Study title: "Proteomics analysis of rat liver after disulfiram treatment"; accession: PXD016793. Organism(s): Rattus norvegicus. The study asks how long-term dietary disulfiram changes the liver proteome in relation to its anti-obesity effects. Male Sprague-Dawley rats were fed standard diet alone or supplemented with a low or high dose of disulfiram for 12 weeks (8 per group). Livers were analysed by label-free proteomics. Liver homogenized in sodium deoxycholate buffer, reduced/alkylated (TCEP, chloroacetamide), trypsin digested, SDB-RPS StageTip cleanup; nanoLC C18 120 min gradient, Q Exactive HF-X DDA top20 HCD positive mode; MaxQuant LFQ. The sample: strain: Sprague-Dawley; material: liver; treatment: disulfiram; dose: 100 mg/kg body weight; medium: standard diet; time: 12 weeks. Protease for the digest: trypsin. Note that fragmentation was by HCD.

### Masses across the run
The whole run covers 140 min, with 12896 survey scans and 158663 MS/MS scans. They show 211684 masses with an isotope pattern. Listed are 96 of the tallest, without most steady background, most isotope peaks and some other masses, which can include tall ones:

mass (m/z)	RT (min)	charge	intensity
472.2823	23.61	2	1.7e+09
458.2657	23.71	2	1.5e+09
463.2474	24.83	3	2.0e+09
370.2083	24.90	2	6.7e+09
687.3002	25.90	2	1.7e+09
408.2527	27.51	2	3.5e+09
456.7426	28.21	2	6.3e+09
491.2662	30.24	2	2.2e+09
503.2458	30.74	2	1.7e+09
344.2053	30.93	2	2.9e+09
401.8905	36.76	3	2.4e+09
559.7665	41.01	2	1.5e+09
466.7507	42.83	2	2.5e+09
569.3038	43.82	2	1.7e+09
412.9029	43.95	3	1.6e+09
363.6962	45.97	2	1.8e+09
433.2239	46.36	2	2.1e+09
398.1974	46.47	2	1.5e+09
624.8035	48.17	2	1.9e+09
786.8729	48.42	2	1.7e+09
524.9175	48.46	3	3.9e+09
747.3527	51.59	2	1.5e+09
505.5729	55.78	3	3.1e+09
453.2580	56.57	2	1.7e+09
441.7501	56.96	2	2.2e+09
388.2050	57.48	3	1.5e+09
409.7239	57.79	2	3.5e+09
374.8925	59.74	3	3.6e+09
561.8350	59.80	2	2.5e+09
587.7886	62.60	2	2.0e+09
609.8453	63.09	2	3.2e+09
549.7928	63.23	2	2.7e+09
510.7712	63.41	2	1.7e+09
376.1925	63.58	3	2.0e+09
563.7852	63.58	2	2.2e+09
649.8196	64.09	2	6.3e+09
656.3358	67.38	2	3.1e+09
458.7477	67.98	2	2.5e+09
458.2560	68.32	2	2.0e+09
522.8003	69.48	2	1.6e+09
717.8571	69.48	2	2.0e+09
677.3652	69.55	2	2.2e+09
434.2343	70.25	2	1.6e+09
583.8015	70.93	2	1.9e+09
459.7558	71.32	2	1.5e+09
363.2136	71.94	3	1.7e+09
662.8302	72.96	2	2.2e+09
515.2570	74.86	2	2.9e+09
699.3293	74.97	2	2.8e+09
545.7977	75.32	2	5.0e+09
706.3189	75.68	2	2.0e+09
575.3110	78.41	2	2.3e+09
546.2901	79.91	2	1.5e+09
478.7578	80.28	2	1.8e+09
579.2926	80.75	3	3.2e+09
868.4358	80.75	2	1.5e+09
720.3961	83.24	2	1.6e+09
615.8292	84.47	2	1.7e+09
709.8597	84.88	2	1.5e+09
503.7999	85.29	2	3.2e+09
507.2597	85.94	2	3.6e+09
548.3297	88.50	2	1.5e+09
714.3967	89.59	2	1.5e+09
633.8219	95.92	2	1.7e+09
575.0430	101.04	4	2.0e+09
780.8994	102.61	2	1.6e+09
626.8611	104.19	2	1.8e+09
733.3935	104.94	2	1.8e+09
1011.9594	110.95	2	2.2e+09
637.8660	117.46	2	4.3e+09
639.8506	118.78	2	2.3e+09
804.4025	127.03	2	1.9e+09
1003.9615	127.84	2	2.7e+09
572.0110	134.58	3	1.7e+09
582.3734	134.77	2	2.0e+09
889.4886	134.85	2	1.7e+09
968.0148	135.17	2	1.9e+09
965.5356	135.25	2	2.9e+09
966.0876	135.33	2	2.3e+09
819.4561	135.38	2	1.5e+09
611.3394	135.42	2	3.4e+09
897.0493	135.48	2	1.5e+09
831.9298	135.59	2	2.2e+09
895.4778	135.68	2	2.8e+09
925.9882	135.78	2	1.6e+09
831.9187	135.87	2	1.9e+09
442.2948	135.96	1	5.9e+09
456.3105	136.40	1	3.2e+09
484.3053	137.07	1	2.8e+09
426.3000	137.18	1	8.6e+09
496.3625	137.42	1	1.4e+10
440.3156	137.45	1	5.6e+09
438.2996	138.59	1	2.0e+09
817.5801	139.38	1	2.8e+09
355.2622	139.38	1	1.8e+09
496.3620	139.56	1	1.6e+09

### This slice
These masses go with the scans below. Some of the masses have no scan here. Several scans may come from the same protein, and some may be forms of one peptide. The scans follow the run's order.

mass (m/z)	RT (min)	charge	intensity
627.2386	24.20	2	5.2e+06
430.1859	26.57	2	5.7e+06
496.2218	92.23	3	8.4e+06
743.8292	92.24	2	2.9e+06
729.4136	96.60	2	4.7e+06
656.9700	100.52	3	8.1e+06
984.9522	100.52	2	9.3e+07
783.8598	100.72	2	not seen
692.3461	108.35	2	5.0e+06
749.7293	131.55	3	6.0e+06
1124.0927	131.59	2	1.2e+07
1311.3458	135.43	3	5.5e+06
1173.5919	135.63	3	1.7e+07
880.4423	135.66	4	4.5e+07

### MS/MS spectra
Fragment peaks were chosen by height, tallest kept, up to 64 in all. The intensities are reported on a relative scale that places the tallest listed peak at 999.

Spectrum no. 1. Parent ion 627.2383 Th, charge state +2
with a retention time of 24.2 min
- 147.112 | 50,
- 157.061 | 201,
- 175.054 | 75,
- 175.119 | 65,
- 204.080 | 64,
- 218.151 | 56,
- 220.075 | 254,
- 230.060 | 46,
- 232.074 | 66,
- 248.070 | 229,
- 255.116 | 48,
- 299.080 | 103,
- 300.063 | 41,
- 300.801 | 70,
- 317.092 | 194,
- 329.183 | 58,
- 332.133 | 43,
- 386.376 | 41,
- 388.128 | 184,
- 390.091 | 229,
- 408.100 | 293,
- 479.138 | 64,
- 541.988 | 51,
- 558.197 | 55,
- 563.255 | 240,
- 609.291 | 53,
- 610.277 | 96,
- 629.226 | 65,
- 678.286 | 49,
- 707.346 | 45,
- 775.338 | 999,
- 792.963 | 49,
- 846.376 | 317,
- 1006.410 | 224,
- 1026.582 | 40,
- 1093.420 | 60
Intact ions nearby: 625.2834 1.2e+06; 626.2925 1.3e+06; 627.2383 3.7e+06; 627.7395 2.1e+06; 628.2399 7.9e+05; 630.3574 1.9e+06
Annotation: 147.112 (y1 +K) | 218.151 (y2 +A) | 563.255 (y5 +GC(cam)Q) | 678.286 (y6 +D) | 775.338 (y7 +P) | 846.376 (y8 +A) | 1006.410 (y9 +C(cam)) | 1093.420 (y10 +S) | 248.070 (b2 +C(cam)S) | 408.100 (b3 +C(cam)) | 479.138 (b4 +A) | 329.183 (y3-NH3) | 230.060 (b2-H2O) | 390.091 (b3-H2O) | 220.075 (a2) | 204.080 (internal C(cam)A-CO) | 232.074 (internal C(cam)A) | 558.197 (internal PDGC(cam)Q)
Likeliest peptide: C(cam)SC(cam)APDGC(cam)QAK (99%)
Protein: Alanine--glyoxylate aminotransferase 2, mitochondrial (Agxt2, Q64565)

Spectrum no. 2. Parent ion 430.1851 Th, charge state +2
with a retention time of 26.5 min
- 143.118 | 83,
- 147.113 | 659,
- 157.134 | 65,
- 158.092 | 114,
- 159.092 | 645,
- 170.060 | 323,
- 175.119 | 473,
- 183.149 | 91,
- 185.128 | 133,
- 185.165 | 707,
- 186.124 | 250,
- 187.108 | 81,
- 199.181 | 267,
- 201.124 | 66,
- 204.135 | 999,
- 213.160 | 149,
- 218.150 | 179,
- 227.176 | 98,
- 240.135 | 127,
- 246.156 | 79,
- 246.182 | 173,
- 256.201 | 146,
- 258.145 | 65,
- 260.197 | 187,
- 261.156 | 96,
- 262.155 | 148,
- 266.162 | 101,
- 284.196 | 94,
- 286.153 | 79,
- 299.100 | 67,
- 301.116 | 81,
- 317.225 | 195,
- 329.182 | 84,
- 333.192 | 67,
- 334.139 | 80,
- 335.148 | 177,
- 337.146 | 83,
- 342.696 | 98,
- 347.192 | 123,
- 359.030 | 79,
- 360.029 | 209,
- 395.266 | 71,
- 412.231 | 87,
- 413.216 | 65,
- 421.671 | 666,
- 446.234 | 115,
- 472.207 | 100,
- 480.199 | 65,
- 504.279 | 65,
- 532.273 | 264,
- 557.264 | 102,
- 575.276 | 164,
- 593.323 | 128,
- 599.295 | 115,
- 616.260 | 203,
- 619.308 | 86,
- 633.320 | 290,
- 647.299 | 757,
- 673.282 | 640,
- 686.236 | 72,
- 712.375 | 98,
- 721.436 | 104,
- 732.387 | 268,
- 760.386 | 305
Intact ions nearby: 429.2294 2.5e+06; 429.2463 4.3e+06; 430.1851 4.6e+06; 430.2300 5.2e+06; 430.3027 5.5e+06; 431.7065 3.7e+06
Annotation: 175.119 (y1 +R) | 335.148 (y2 +C(cam)) | 472.207 (y3 +H) | 616.260 (y5 +GS) | 673.282 (y6 +G) | 337.146 (y6++) | 158.092 (y1-NH3) | 421.671 (prec-NH3++) | 159.092 (Imm-W)
Likeliest peptide: WGGSHC(cam)R (95%)
Protein: Alanine--glyoxylate aminotransferase 2, mitochondrial (Agxt2, Q64565)

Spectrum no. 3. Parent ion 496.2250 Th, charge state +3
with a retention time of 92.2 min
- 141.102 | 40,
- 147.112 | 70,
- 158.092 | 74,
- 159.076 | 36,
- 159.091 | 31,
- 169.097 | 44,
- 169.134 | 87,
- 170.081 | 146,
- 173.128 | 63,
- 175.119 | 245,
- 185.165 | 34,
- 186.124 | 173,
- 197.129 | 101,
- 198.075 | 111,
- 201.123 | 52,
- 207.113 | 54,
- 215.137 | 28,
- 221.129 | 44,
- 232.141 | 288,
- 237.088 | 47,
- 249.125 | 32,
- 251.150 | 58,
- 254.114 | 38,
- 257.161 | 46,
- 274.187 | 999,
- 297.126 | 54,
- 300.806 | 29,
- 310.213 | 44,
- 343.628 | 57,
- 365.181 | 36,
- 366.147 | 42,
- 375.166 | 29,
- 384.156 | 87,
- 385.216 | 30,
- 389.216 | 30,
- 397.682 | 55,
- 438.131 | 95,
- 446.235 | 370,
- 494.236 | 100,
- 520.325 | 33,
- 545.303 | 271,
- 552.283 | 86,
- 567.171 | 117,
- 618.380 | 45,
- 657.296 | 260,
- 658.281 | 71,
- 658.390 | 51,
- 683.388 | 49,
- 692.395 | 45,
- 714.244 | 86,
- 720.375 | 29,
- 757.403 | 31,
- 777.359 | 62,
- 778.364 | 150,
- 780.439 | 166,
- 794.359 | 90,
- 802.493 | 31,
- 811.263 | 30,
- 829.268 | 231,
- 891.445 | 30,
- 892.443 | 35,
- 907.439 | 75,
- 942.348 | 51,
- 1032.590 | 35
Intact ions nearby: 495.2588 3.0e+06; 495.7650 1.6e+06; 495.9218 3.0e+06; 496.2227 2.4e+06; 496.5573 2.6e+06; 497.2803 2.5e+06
Annotation: 175.119 (y1 +R) | 274.187 (y2 +V) | 389.216 (y3 +D) | 446.235 (y4 +G) | 545.303 (y5 +V) | 658.390 (y6 +I) | 438.131 (b3 +LRD(fe)) | 567.171 (b4 +E) | 714.244 (b5 +F) | 829.268 (b6 +D) | 942.348 (b7 +I) | 158.092 (y1-NH3) | 257.161 (y2-NH3) | 811.263 (b6-H2O)
Likeliest peptide: LRDEFDIVGDVR + an iron(III) ion in place of three protons (+52.911 Da) (site open) (90%)
Protein: Alanine--glyoxylate aminotransferase 2, mitochondrial (Agxt2, Q64565)

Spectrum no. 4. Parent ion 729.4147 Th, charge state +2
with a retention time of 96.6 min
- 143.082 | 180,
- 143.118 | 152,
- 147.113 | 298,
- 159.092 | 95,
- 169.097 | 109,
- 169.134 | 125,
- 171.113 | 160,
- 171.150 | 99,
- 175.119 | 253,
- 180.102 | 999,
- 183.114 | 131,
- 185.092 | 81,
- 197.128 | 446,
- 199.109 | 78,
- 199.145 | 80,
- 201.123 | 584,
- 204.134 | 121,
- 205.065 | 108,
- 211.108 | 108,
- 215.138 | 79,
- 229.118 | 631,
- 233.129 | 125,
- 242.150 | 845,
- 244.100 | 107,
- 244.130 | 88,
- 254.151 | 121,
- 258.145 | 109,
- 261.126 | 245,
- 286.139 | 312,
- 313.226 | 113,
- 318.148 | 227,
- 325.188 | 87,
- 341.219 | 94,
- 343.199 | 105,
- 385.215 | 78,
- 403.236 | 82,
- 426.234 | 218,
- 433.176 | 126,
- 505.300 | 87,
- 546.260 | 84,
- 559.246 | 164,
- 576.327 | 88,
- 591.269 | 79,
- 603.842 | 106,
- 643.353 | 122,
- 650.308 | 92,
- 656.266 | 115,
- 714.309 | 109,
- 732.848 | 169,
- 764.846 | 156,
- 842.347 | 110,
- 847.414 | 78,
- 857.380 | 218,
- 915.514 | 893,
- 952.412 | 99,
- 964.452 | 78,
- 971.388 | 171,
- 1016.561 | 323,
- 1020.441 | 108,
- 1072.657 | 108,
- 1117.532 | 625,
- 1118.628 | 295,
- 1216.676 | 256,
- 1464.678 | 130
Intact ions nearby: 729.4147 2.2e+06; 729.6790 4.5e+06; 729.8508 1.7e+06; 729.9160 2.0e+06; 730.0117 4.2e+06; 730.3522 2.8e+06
Annotation: 147.113 (y1 +K) | 505.300 (y5) | 915.514 (y9) | 1016.561 (y10 +T) | 1216.676 (y12 +VT) | 143.082 (b2 +AA) | 242.150 (b3 +V) | 341.219 (b4 +V) | 201.123 (y2-NH3) | 313.226 (y3-H2O)
Likeliest peptide: AAVVTTPEIASSLAK (99%)
Protein: Alanine--glyoxylate aminotransferase 2, mitochondrial (Agxt2, Q64565)

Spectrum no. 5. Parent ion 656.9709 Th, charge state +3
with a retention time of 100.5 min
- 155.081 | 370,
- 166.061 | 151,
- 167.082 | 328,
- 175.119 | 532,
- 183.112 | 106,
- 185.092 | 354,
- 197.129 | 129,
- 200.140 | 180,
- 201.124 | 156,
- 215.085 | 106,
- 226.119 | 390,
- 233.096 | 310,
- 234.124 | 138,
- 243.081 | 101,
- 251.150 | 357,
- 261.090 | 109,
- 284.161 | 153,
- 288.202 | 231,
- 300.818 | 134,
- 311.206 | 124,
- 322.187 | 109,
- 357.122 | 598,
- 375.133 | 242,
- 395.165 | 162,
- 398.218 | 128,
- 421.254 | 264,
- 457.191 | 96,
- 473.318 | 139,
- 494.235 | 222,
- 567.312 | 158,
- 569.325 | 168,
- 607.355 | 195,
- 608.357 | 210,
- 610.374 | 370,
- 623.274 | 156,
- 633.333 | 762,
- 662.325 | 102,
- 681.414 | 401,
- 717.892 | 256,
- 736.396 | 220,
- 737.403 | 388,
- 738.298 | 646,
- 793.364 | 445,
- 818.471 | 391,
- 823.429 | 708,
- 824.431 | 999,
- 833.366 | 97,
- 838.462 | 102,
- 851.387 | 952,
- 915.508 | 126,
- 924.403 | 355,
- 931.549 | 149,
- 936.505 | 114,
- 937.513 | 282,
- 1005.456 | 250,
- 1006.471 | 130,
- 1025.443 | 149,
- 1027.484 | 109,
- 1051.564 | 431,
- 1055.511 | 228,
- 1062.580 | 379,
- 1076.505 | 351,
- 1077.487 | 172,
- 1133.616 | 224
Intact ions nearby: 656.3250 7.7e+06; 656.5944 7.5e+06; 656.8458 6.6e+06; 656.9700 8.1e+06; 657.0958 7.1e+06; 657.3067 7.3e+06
Annotation: 175.119 (y1 +R) | 322.187 (y2 +F) | 421.254 (y3 +V) | 633.333 (y5 +PD) | 793.364 (y6 +C(cam)) | 924.403 (y7 +M) | 1025.443 (y8 +T) | 197.129 (b2 +VP) | 284.161 (b3 +S) | 569.325 (b6 +TIA) | 1027.484 (b10-H2O)
Likeliest peptide: VPSTIAC(cam)QSTMC(cam)PDVFR (99%)
Protein: Alanine--glyoxylate aminotransferase 2, mitochondrial (Agxt2, Q64565)
Likely interfering peptide: EMNLSETAFIR (2+), giving 261.090 (b2) | 288.202 (y2) | 375.133 (b3) | 607.355 (y5) | 736.396 (y6) | 823.429 (y7)

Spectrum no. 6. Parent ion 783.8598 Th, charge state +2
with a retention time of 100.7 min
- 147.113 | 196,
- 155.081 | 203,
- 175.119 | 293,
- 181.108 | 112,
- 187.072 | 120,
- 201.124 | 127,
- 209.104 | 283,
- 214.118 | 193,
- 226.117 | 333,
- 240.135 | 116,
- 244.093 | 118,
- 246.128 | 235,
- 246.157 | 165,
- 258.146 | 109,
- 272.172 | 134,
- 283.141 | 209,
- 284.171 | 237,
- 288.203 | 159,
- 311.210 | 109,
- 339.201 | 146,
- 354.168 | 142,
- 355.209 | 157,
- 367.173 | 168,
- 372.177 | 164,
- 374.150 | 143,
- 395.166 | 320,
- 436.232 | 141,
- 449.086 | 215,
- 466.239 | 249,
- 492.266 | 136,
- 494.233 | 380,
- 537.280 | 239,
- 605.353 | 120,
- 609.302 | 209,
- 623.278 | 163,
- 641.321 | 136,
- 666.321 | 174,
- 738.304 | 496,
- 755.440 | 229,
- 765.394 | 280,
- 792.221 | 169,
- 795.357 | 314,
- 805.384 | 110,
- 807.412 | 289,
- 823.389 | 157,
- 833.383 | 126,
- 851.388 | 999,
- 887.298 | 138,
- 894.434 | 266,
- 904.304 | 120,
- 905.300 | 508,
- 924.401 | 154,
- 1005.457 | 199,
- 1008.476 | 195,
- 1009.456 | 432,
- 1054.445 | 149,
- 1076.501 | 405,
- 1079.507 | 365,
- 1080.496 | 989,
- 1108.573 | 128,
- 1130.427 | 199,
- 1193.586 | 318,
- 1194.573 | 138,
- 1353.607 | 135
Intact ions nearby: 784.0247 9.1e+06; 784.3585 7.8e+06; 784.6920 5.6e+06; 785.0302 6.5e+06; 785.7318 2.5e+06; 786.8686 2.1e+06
Annotation: 175.119 (y1 +R) | 436.232 (y4 +GFG) | 537.280 (y5 +T) | 666.321 (y6 +Q(deam)) | 765.394 (y7 +V) | 894.434 (y8 +E) | 1009.456 (y9 +D) | 1080.496 (y10 +A) | 1193.586 (y11 +I) | 1353.607 (y12 +C(cam)) | 214.118 (b3 +GGV) | 374.150 (b4 +C(cam))
Likeliest peptide: GGVC(cam)IADEVQ(deam)TGFGR (90%)
Protein: Alanine--glyoxylate aminotransferase 2, mitochondrial (Agxt2, Q64565)

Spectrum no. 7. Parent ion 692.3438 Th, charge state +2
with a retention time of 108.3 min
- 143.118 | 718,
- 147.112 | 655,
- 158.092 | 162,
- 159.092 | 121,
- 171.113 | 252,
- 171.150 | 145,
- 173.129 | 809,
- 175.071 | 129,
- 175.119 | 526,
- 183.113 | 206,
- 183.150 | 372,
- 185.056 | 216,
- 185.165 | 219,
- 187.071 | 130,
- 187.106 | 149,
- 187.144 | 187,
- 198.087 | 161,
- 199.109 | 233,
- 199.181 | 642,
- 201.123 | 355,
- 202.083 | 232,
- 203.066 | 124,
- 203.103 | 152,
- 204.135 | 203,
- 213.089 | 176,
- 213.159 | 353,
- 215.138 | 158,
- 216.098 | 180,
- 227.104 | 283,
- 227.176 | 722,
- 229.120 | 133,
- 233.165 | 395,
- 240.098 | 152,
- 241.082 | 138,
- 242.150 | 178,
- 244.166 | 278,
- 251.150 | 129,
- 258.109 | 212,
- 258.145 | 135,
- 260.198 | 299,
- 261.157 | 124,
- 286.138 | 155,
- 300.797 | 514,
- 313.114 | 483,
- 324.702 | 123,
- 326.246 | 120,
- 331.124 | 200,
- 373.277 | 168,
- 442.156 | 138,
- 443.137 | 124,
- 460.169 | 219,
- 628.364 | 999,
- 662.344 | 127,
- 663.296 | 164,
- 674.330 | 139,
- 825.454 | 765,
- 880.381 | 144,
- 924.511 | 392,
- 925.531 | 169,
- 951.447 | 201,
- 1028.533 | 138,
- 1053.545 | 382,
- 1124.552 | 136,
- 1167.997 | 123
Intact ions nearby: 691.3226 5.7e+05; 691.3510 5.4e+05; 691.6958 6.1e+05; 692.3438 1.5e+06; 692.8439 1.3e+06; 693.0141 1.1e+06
Annotation: 147.112 (y1 +K) | 260.198 (y2 +L) | 373.277 (y3 +L) | 825.454 (y7) | 924.511 (y8 +V) | 1053.545 (y9 +E) | 203.066 (b2 +N(deam)S) | 331.124 (b3 +Q) | 460.169 (b4 +E) | 880.381 (b8) | 185.056 (b2-H2O) | 313.114 (b3-H2O) | 442.156 (b4-H2O) | 443.137 (b4-NH3) | 175.071 (a2) | 258.145 (internal VGT) | 286.138 (internal EVG)
Likeliest peptide: N(deam)SQEVGTYMLLK (98%)
Protein: Alanine--glyoxylate aminotransferase 2, mitochondrial (Agxt2, Q64565)

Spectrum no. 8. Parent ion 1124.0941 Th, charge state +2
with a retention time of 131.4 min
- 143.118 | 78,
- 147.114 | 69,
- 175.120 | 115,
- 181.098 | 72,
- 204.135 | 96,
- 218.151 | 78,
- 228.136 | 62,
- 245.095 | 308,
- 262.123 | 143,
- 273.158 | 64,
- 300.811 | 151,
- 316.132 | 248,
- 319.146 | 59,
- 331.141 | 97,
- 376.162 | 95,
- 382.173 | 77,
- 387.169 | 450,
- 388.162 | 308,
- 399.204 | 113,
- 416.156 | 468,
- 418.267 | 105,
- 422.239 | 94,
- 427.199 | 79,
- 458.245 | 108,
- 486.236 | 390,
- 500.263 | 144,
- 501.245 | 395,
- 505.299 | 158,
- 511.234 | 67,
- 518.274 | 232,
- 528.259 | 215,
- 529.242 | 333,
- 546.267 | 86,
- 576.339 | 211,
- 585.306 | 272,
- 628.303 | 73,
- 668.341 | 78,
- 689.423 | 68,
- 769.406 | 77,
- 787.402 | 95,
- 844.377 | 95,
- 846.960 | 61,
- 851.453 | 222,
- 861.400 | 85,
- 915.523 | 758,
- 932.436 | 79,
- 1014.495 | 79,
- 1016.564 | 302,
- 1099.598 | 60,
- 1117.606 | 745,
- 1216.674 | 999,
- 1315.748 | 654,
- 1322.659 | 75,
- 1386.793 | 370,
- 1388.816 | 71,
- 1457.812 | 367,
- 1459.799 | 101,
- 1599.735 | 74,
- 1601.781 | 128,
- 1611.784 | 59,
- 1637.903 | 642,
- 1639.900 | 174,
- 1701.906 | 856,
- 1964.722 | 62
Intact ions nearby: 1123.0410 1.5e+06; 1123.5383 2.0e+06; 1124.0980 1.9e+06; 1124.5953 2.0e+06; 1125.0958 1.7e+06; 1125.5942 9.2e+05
Against scan 4, the neutral mass is about 789.36 Da heavier. Recurring here: scan 4's y1, y5, y9, y10 and y12. Moved by the same mass: that scan's b2 to 932.436 (b10 here).
Annotation: 147.114 (y1 +K) | 218.151 (y2 +A) | 418.267 (y4 +SL) | 505.299 (y5 +S) | 576.339 (y6 +A) | 689.423 (y7 +I) | 915.523 (y9 +PE) | 1016.564 (y10 +T) | 1117.606 (y11 +T) | 1216.674 (y12 +V) | 1315.748 (y13 +V) | 1386.793 (y14 +A) | 1457.812 (y15 +A) | 1701.906 (y17 +PM(ox)) | 851.453 (y17++) | 228.136 (b3 +GIG) | 399.204 (b5 +NG) | 546.267 (b6 +F) | 861.400 (b9 +PM(ox)A) | 932.436 (b10 +A) | 1099.598 (y11-H2O) | 382.173 (b5-NH3) | 528.259 (b6-H2O) | 529.242 (b6-NH3) | 844.377 (b9-NH3) | 143.118 (a2) | 518.274 (a6) | 245.095 (internal PM(ox)) | 316.132 (internal PM(ox)A) | 376.162 (internal GNGF) | 387.169 (internal PM(ox)AA) | 486.236 (internal PM(ox)AAV) | 585.306 (internal PM(ox)AAVV)
Likeliest peptide: GIGNGFPM(ox)AAVVTTPEIASSLAK (99%)
Protein: Alanine--glyoxylate aminotransferase 2, mitochondrial (Agxt2, Q64565)

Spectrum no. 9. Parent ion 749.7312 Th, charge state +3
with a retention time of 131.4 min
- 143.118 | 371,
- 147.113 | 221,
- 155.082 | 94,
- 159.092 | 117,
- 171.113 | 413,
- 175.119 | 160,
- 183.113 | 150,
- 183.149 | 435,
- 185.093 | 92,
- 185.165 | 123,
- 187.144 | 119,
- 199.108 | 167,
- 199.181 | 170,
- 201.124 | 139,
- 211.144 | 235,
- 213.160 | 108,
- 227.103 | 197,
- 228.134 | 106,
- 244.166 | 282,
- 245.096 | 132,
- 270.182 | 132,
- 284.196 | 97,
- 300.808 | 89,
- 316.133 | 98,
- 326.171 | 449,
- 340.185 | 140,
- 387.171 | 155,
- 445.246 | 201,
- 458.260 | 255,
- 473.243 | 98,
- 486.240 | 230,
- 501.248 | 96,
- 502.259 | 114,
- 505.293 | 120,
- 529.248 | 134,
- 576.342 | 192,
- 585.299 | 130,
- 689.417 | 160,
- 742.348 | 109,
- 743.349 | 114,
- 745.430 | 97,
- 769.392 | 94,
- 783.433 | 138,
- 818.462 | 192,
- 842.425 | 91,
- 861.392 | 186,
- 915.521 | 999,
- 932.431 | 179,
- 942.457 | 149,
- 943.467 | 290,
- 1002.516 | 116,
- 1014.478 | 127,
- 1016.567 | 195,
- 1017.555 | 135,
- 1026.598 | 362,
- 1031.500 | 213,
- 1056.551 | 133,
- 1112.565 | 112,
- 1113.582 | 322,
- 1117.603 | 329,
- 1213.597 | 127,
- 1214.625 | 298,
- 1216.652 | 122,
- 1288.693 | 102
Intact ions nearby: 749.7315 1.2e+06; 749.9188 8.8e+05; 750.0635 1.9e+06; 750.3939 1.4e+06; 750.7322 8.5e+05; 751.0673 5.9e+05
Same neutral mass as scan 8, at another charge and at about the same time. The peaks in common include scan 8's b10, y1, y5, y6, y7, y9, y10 and y11.
Annotation: 147.113 (y1 +K) | 505.293 (y5) | 576.342 (y6 +A) | 689.417 (y7 +I) | 818.462 (y8 +E) | 915.521 (y9 +P) | 458.260 (y9++) | 1016.567 (y10 +T) | 1117.603 (y11 +T) | 171.113 (b2 +GI) | 228.134 (b3 +G) | 861.392 (b9) | 932.431 (b10 +A) | 1031.500 (b11 +V) | 201.124 (y2-NH3) | 1014.478 (b11-NH3) | 1112.565 (b12-H2O) | 1213.597 (b13-H2O) | 143.118 (a2) | 270.182 (internal AVV) | 316.133 (internal PM(ox)A) | 340.185 (internal PEI) | 387.171 (internal PM(ox)AA) | 486.240 (internal PM(ox)AAV)
Likeliest peptide: GIGNGFPM(ox)AAVVTTPEIASSLAK (99%)
Protein: Alanine--glyoxylate aminotransferase 2, mitochondrial (Agxt2, Q64565)

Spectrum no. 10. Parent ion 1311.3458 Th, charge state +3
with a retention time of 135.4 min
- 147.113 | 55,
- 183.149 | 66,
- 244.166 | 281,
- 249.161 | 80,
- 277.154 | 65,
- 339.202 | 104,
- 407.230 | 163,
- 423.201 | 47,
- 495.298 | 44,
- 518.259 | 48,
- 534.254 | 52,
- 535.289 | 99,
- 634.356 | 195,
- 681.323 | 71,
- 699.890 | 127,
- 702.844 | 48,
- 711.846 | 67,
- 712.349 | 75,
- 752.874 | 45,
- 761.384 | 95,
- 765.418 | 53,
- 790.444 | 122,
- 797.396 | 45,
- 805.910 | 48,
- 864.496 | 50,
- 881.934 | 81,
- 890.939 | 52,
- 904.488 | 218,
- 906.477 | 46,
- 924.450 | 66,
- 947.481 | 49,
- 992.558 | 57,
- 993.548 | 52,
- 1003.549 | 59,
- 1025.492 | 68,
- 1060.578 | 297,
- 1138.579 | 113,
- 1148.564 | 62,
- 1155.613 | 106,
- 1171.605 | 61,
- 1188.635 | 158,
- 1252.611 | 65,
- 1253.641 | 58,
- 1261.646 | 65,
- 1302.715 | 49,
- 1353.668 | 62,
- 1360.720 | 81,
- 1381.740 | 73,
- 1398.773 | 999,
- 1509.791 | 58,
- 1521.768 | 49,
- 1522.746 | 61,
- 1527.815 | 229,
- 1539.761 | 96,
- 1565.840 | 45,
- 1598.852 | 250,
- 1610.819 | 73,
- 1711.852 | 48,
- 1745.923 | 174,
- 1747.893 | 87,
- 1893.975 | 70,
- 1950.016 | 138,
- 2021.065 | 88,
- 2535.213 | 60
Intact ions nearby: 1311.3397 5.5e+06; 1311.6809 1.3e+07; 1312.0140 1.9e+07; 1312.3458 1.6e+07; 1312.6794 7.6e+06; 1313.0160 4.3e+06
Annotation: 147.113 (y1 +K) | 244.166 (y2 +P) | 407.230 (y3 +Y) | 535.289 (y4 +Q) | 634.356 (y5 +V) | 790.444 (y7 +GV) | 904.488 (y8 +N) | 1003.549 (y9 +V) | 1060.578 (y10 +G) | 1188.635 (y11 +Q) | 1398.773 (y13 +PI) | 699.890 (y13++) | 1527.815 (y14 +E) | 1598.852 (y15 +A) | 1745.923 (y16 +F) | 1950.016 (y18 +GF) | 2021.065 (y19 +A) | 277.154 (b2 +YI) | 534.254 (b4 +EQ) | 681.323 (b5 +F) | 924.450 (b7 +KD) | 1025.492 (b8 +T) | 1138.579 (b9 +L) | 1252.611 (b10 +N) | 1353.668 (b11 +T) | 1539.761 (b13 +SV) | 1610.819 (b14 +A) | 805.910 (b14++) | 1711.852 (b15 +T) | 518.259 (y4-NH3) | 1171.605 (y11-NH3) | 1381.740 (y13-NH3) | 1509.791 (y14-H2O) | 711.846 (b12-H2O++) | 1521.768 (b13-H2O) | 1522.746 (b13-NH3) | 761.384 (b13-H2O++) | 797.396 (b14-NH3++) | 890.939 (b16-H2O++) | 1893.975 (b17-H2O) | 947.481 (b17-H2O++) | 249.161 (a2) | 339.202 (internal PIQ) | 423.201 (internal AGFF) | 712.349 (b12-H2O++ iso1)
Likeliest peptide: YIEQFKDTLNTSVATSIAGFFAEPIQGVNGVVQYPK (99%)
Protein: Alanine--glyoxylate aminotransferase 2, mitochondrial (Agxt2, Q64565)

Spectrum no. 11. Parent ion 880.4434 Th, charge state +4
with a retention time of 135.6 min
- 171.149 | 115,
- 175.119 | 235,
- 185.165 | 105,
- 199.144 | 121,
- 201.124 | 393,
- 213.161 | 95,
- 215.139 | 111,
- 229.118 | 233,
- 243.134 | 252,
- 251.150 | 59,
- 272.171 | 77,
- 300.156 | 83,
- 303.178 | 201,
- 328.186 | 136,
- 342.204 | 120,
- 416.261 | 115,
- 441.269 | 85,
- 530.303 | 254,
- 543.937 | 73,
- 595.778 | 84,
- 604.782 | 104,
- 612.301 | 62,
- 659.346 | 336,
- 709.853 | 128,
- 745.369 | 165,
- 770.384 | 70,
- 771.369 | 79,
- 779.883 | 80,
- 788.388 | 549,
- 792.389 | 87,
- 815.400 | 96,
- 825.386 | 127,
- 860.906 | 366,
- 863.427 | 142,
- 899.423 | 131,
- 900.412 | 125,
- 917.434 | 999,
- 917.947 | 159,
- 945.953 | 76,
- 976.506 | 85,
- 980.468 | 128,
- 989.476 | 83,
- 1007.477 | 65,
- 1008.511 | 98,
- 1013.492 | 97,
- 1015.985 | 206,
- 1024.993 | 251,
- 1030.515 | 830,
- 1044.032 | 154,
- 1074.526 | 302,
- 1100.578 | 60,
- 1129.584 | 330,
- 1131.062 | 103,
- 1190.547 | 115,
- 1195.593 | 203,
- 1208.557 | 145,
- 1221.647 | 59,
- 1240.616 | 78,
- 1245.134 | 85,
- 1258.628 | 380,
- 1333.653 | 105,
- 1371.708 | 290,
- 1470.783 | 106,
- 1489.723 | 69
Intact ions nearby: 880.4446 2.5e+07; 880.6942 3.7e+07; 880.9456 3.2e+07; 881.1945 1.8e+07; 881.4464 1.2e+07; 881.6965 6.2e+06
Annotation: 175.119 (y1 +R) | 303.178 (y2 +Q) | 416.261 (y3 +L) | 530.303 (y4 +N) | 659.346 (y5 +E) | 788.388 (y6 +E) | 917.434 (y7 +E) | 1030.515 (y8 +I) | 1129.584 (y9 +V) | 1258.628 (y10 +E) | 1371.708 (y11 +L) | 1470.783 (y12 +V) | 251.150 (b2 +HL) | 1007.477 (b8) | 1208.557 (b11 +GGS) | 604.782 (b11++) | 709.853 (b13++ +PL) | 1489.723 (b14 +A) | 745.369 (b14++) | 825.386 (b15++ +C(cam)) | 860.906 (b16++ +A) | 945.953 (b18++ +IG) | 989.476 (b19++ +S) | 1024.993 (b20++ +A) | 1074.526 (b21++ +V) | 1131.062 (b22++ +L) | 1195.593 (b23++ +E) | 1245.134 (b24++ +V) | 770.384 (y6-H2O) | 771.369 (y6-NH3) | 899.423 (y7-H2O) | 900.412 (y7-NH3) | 1013.492 (y8-NH3) | 1240.616 (y10-H2O) | 1190.547 (b11-H2O) | 595.778 (b11-H2O++) | 980.468 (b19-H2O++) | 1015.985 (b20-H2O++) | 185.165 (internal VL-CO) | 201.124 (internal EV-CO) | 213.161 (internal VL) | 215.139 (internal LE-CO) | 229.118 (internal EV) | 243.134 (internal LE) | 342.204 (internal VLE) | 441.269 (internal VLEV)
Likeliest peptide: HLHHFSTFGGSPLAC(cam)AIGSAVLEVIEEENLQR (99%)
Protein: Alanine--glyoxylate aminotransferase 2, mitochondrial (Agxt2, Q64565)

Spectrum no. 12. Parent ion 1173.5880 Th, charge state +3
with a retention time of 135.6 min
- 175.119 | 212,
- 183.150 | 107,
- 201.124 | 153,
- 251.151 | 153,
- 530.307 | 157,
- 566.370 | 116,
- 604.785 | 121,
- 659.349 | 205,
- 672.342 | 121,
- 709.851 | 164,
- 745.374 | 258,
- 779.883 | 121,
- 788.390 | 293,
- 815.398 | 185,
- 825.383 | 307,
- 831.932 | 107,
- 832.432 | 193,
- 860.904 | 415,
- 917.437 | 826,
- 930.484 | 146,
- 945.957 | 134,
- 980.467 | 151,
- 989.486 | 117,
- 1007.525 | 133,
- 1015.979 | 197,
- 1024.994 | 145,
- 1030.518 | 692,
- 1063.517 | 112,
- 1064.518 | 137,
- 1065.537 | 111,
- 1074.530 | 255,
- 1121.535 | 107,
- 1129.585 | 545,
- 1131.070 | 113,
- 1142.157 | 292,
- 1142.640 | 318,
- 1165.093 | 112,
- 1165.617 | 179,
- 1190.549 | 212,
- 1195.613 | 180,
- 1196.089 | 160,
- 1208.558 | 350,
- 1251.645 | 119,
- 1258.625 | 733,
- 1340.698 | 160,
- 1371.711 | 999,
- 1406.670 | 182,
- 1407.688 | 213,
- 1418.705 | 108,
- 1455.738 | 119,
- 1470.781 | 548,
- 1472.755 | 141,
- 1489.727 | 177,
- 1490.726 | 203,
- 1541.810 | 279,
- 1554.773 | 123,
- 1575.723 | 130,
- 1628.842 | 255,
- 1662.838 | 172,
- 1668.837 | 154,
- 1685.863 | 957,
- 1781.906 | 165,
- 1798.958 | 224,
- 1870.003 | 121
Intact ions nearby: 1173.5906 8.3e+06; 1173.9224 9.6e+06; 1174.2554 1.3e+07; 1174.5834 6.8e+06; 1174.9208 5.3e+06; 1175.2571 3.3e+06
Same neutral mass as scan 11, at another charge and at about the same time. Recurring here: scan 11's y5, y6, y7, y8, y9, y10, y11 and y12.
Annotation: 175.119 (y1 +R) | 530.307 (y4 +NLQ) | 659.349 (y5 +E) | 788.390 (y6 +E) | 917.437 (y7 +E) | 1030.518 (y8 +I) | 1129.585 (y9 +V) | 1258.625 (y10 +E) | 1371.711 (y11 +L) | 1470.781 (y12 +V) | 1541.810 (y13 +A) | 1628.842 (y14 +S) | 1685.863 (y15 +G) | 1798.958 (y16 +I) | 1870.003 (y17 +A) | 251.151 (b2 +HL) | 672.342 (b5 +HHF) | 1064.518 (b9) | 1121.535 (b10 +G) | 1208.558 (b11 +S) | 604.785 (b11++) | 1418.705 (b13 +PL) | 709.851 (b13++) | 1489.727 (b14 +A) | 745.374 (b14++) | 825.383 (b15++ +C(cam)) | 860.904 (b16++ +A) | 945.957 (b18++ +IG) | 989.486 (b19++ +S) | 1024.994 (b20++ +A) | 1074.530 (b21++ +V) | 1131.070 (b22++ +L) | 1195.613 (b23++ +E) | 1668.837 (y15-NH3) | 1781.906 (y16-NH3) | 1190.549 (b11-H2O) | 980.467 (b19-H2O++) | 1015.979 (b20-H2O++) | 1065.537 (b21-H2O++) | 1490.726 (b14 iso1)
Likeliest peptide: HLHHFSTFGGSPLAC(cam)AIGSAVLEVIEEENLQR (99%)
Protein: Alanine--glyoxylate aminotransferase 2, mitochondrial (Agxt2, Q64565)

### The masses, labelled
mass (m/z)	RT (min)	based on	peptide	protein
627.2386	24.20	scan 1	C(cam)SC(cam)APDGC(cam)QAK	Agxt2
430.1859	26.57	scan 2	WGGSHC(cam)R	Agxt2
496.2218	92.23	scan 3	LRDEFDIVGDVR with an iron(III) ion in place of three protons (+52.911 Da); the site is not settled	Agxt2
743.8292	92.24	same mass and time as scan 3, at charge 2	LRDEFDIVGDVR with an iron(III) ion in place of three protons (+52.911 Da); the site is not settled	Agxt2
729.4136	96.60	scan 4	AAVVTTPEIASSLAK	Agxt2
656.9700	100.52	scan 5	VPSTIAC(cam)QSTMC(cam)PDVFR	Agxt2
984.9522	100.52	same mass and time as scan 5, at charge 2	VPSTIAC(cam)QSTMC(cam)PDVFR	Agxt2
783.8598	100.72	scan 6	GGVC(cam)IADEVQ(deam)TGFGR	Agxt2
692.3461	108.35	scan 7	N(deam)SQEVGTYMLLK	Agxt2
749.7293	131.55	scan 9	GIGNGFPM(ox)AAVVTTPEIASSLAK	Agxt2
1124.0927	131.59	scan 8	GIGNGFPM(ox)AAVVTTPEIASSLAK	Agxt2
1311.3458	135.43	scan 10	YIEQFKDTLNTSVATSIAGFFAEPIQGVNGVVQYPK	Agxt2
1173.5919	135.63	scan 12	HLHHFSTFGGSPLAC(cam)AIGSAVLEVIEEENLQR	Agxt2
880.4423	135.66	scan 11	HLHHFSTFGGSPLAC(cam)AIGSAVLEVIEEENLQR	Agxt2

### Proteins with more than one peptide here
- Scans 1, 2, 3, 4, 5, 6, 7, 8, 9, 10, 11 and 12: 10 peptides of Alanine--glyoxylate aminotransferase 2, mitochondrial (Agxt2, Q64565). These scans cover residues 215-231, 234-240, 250-260, 263-298, 312-326, 349-415 and 419-430 of its 512 residues.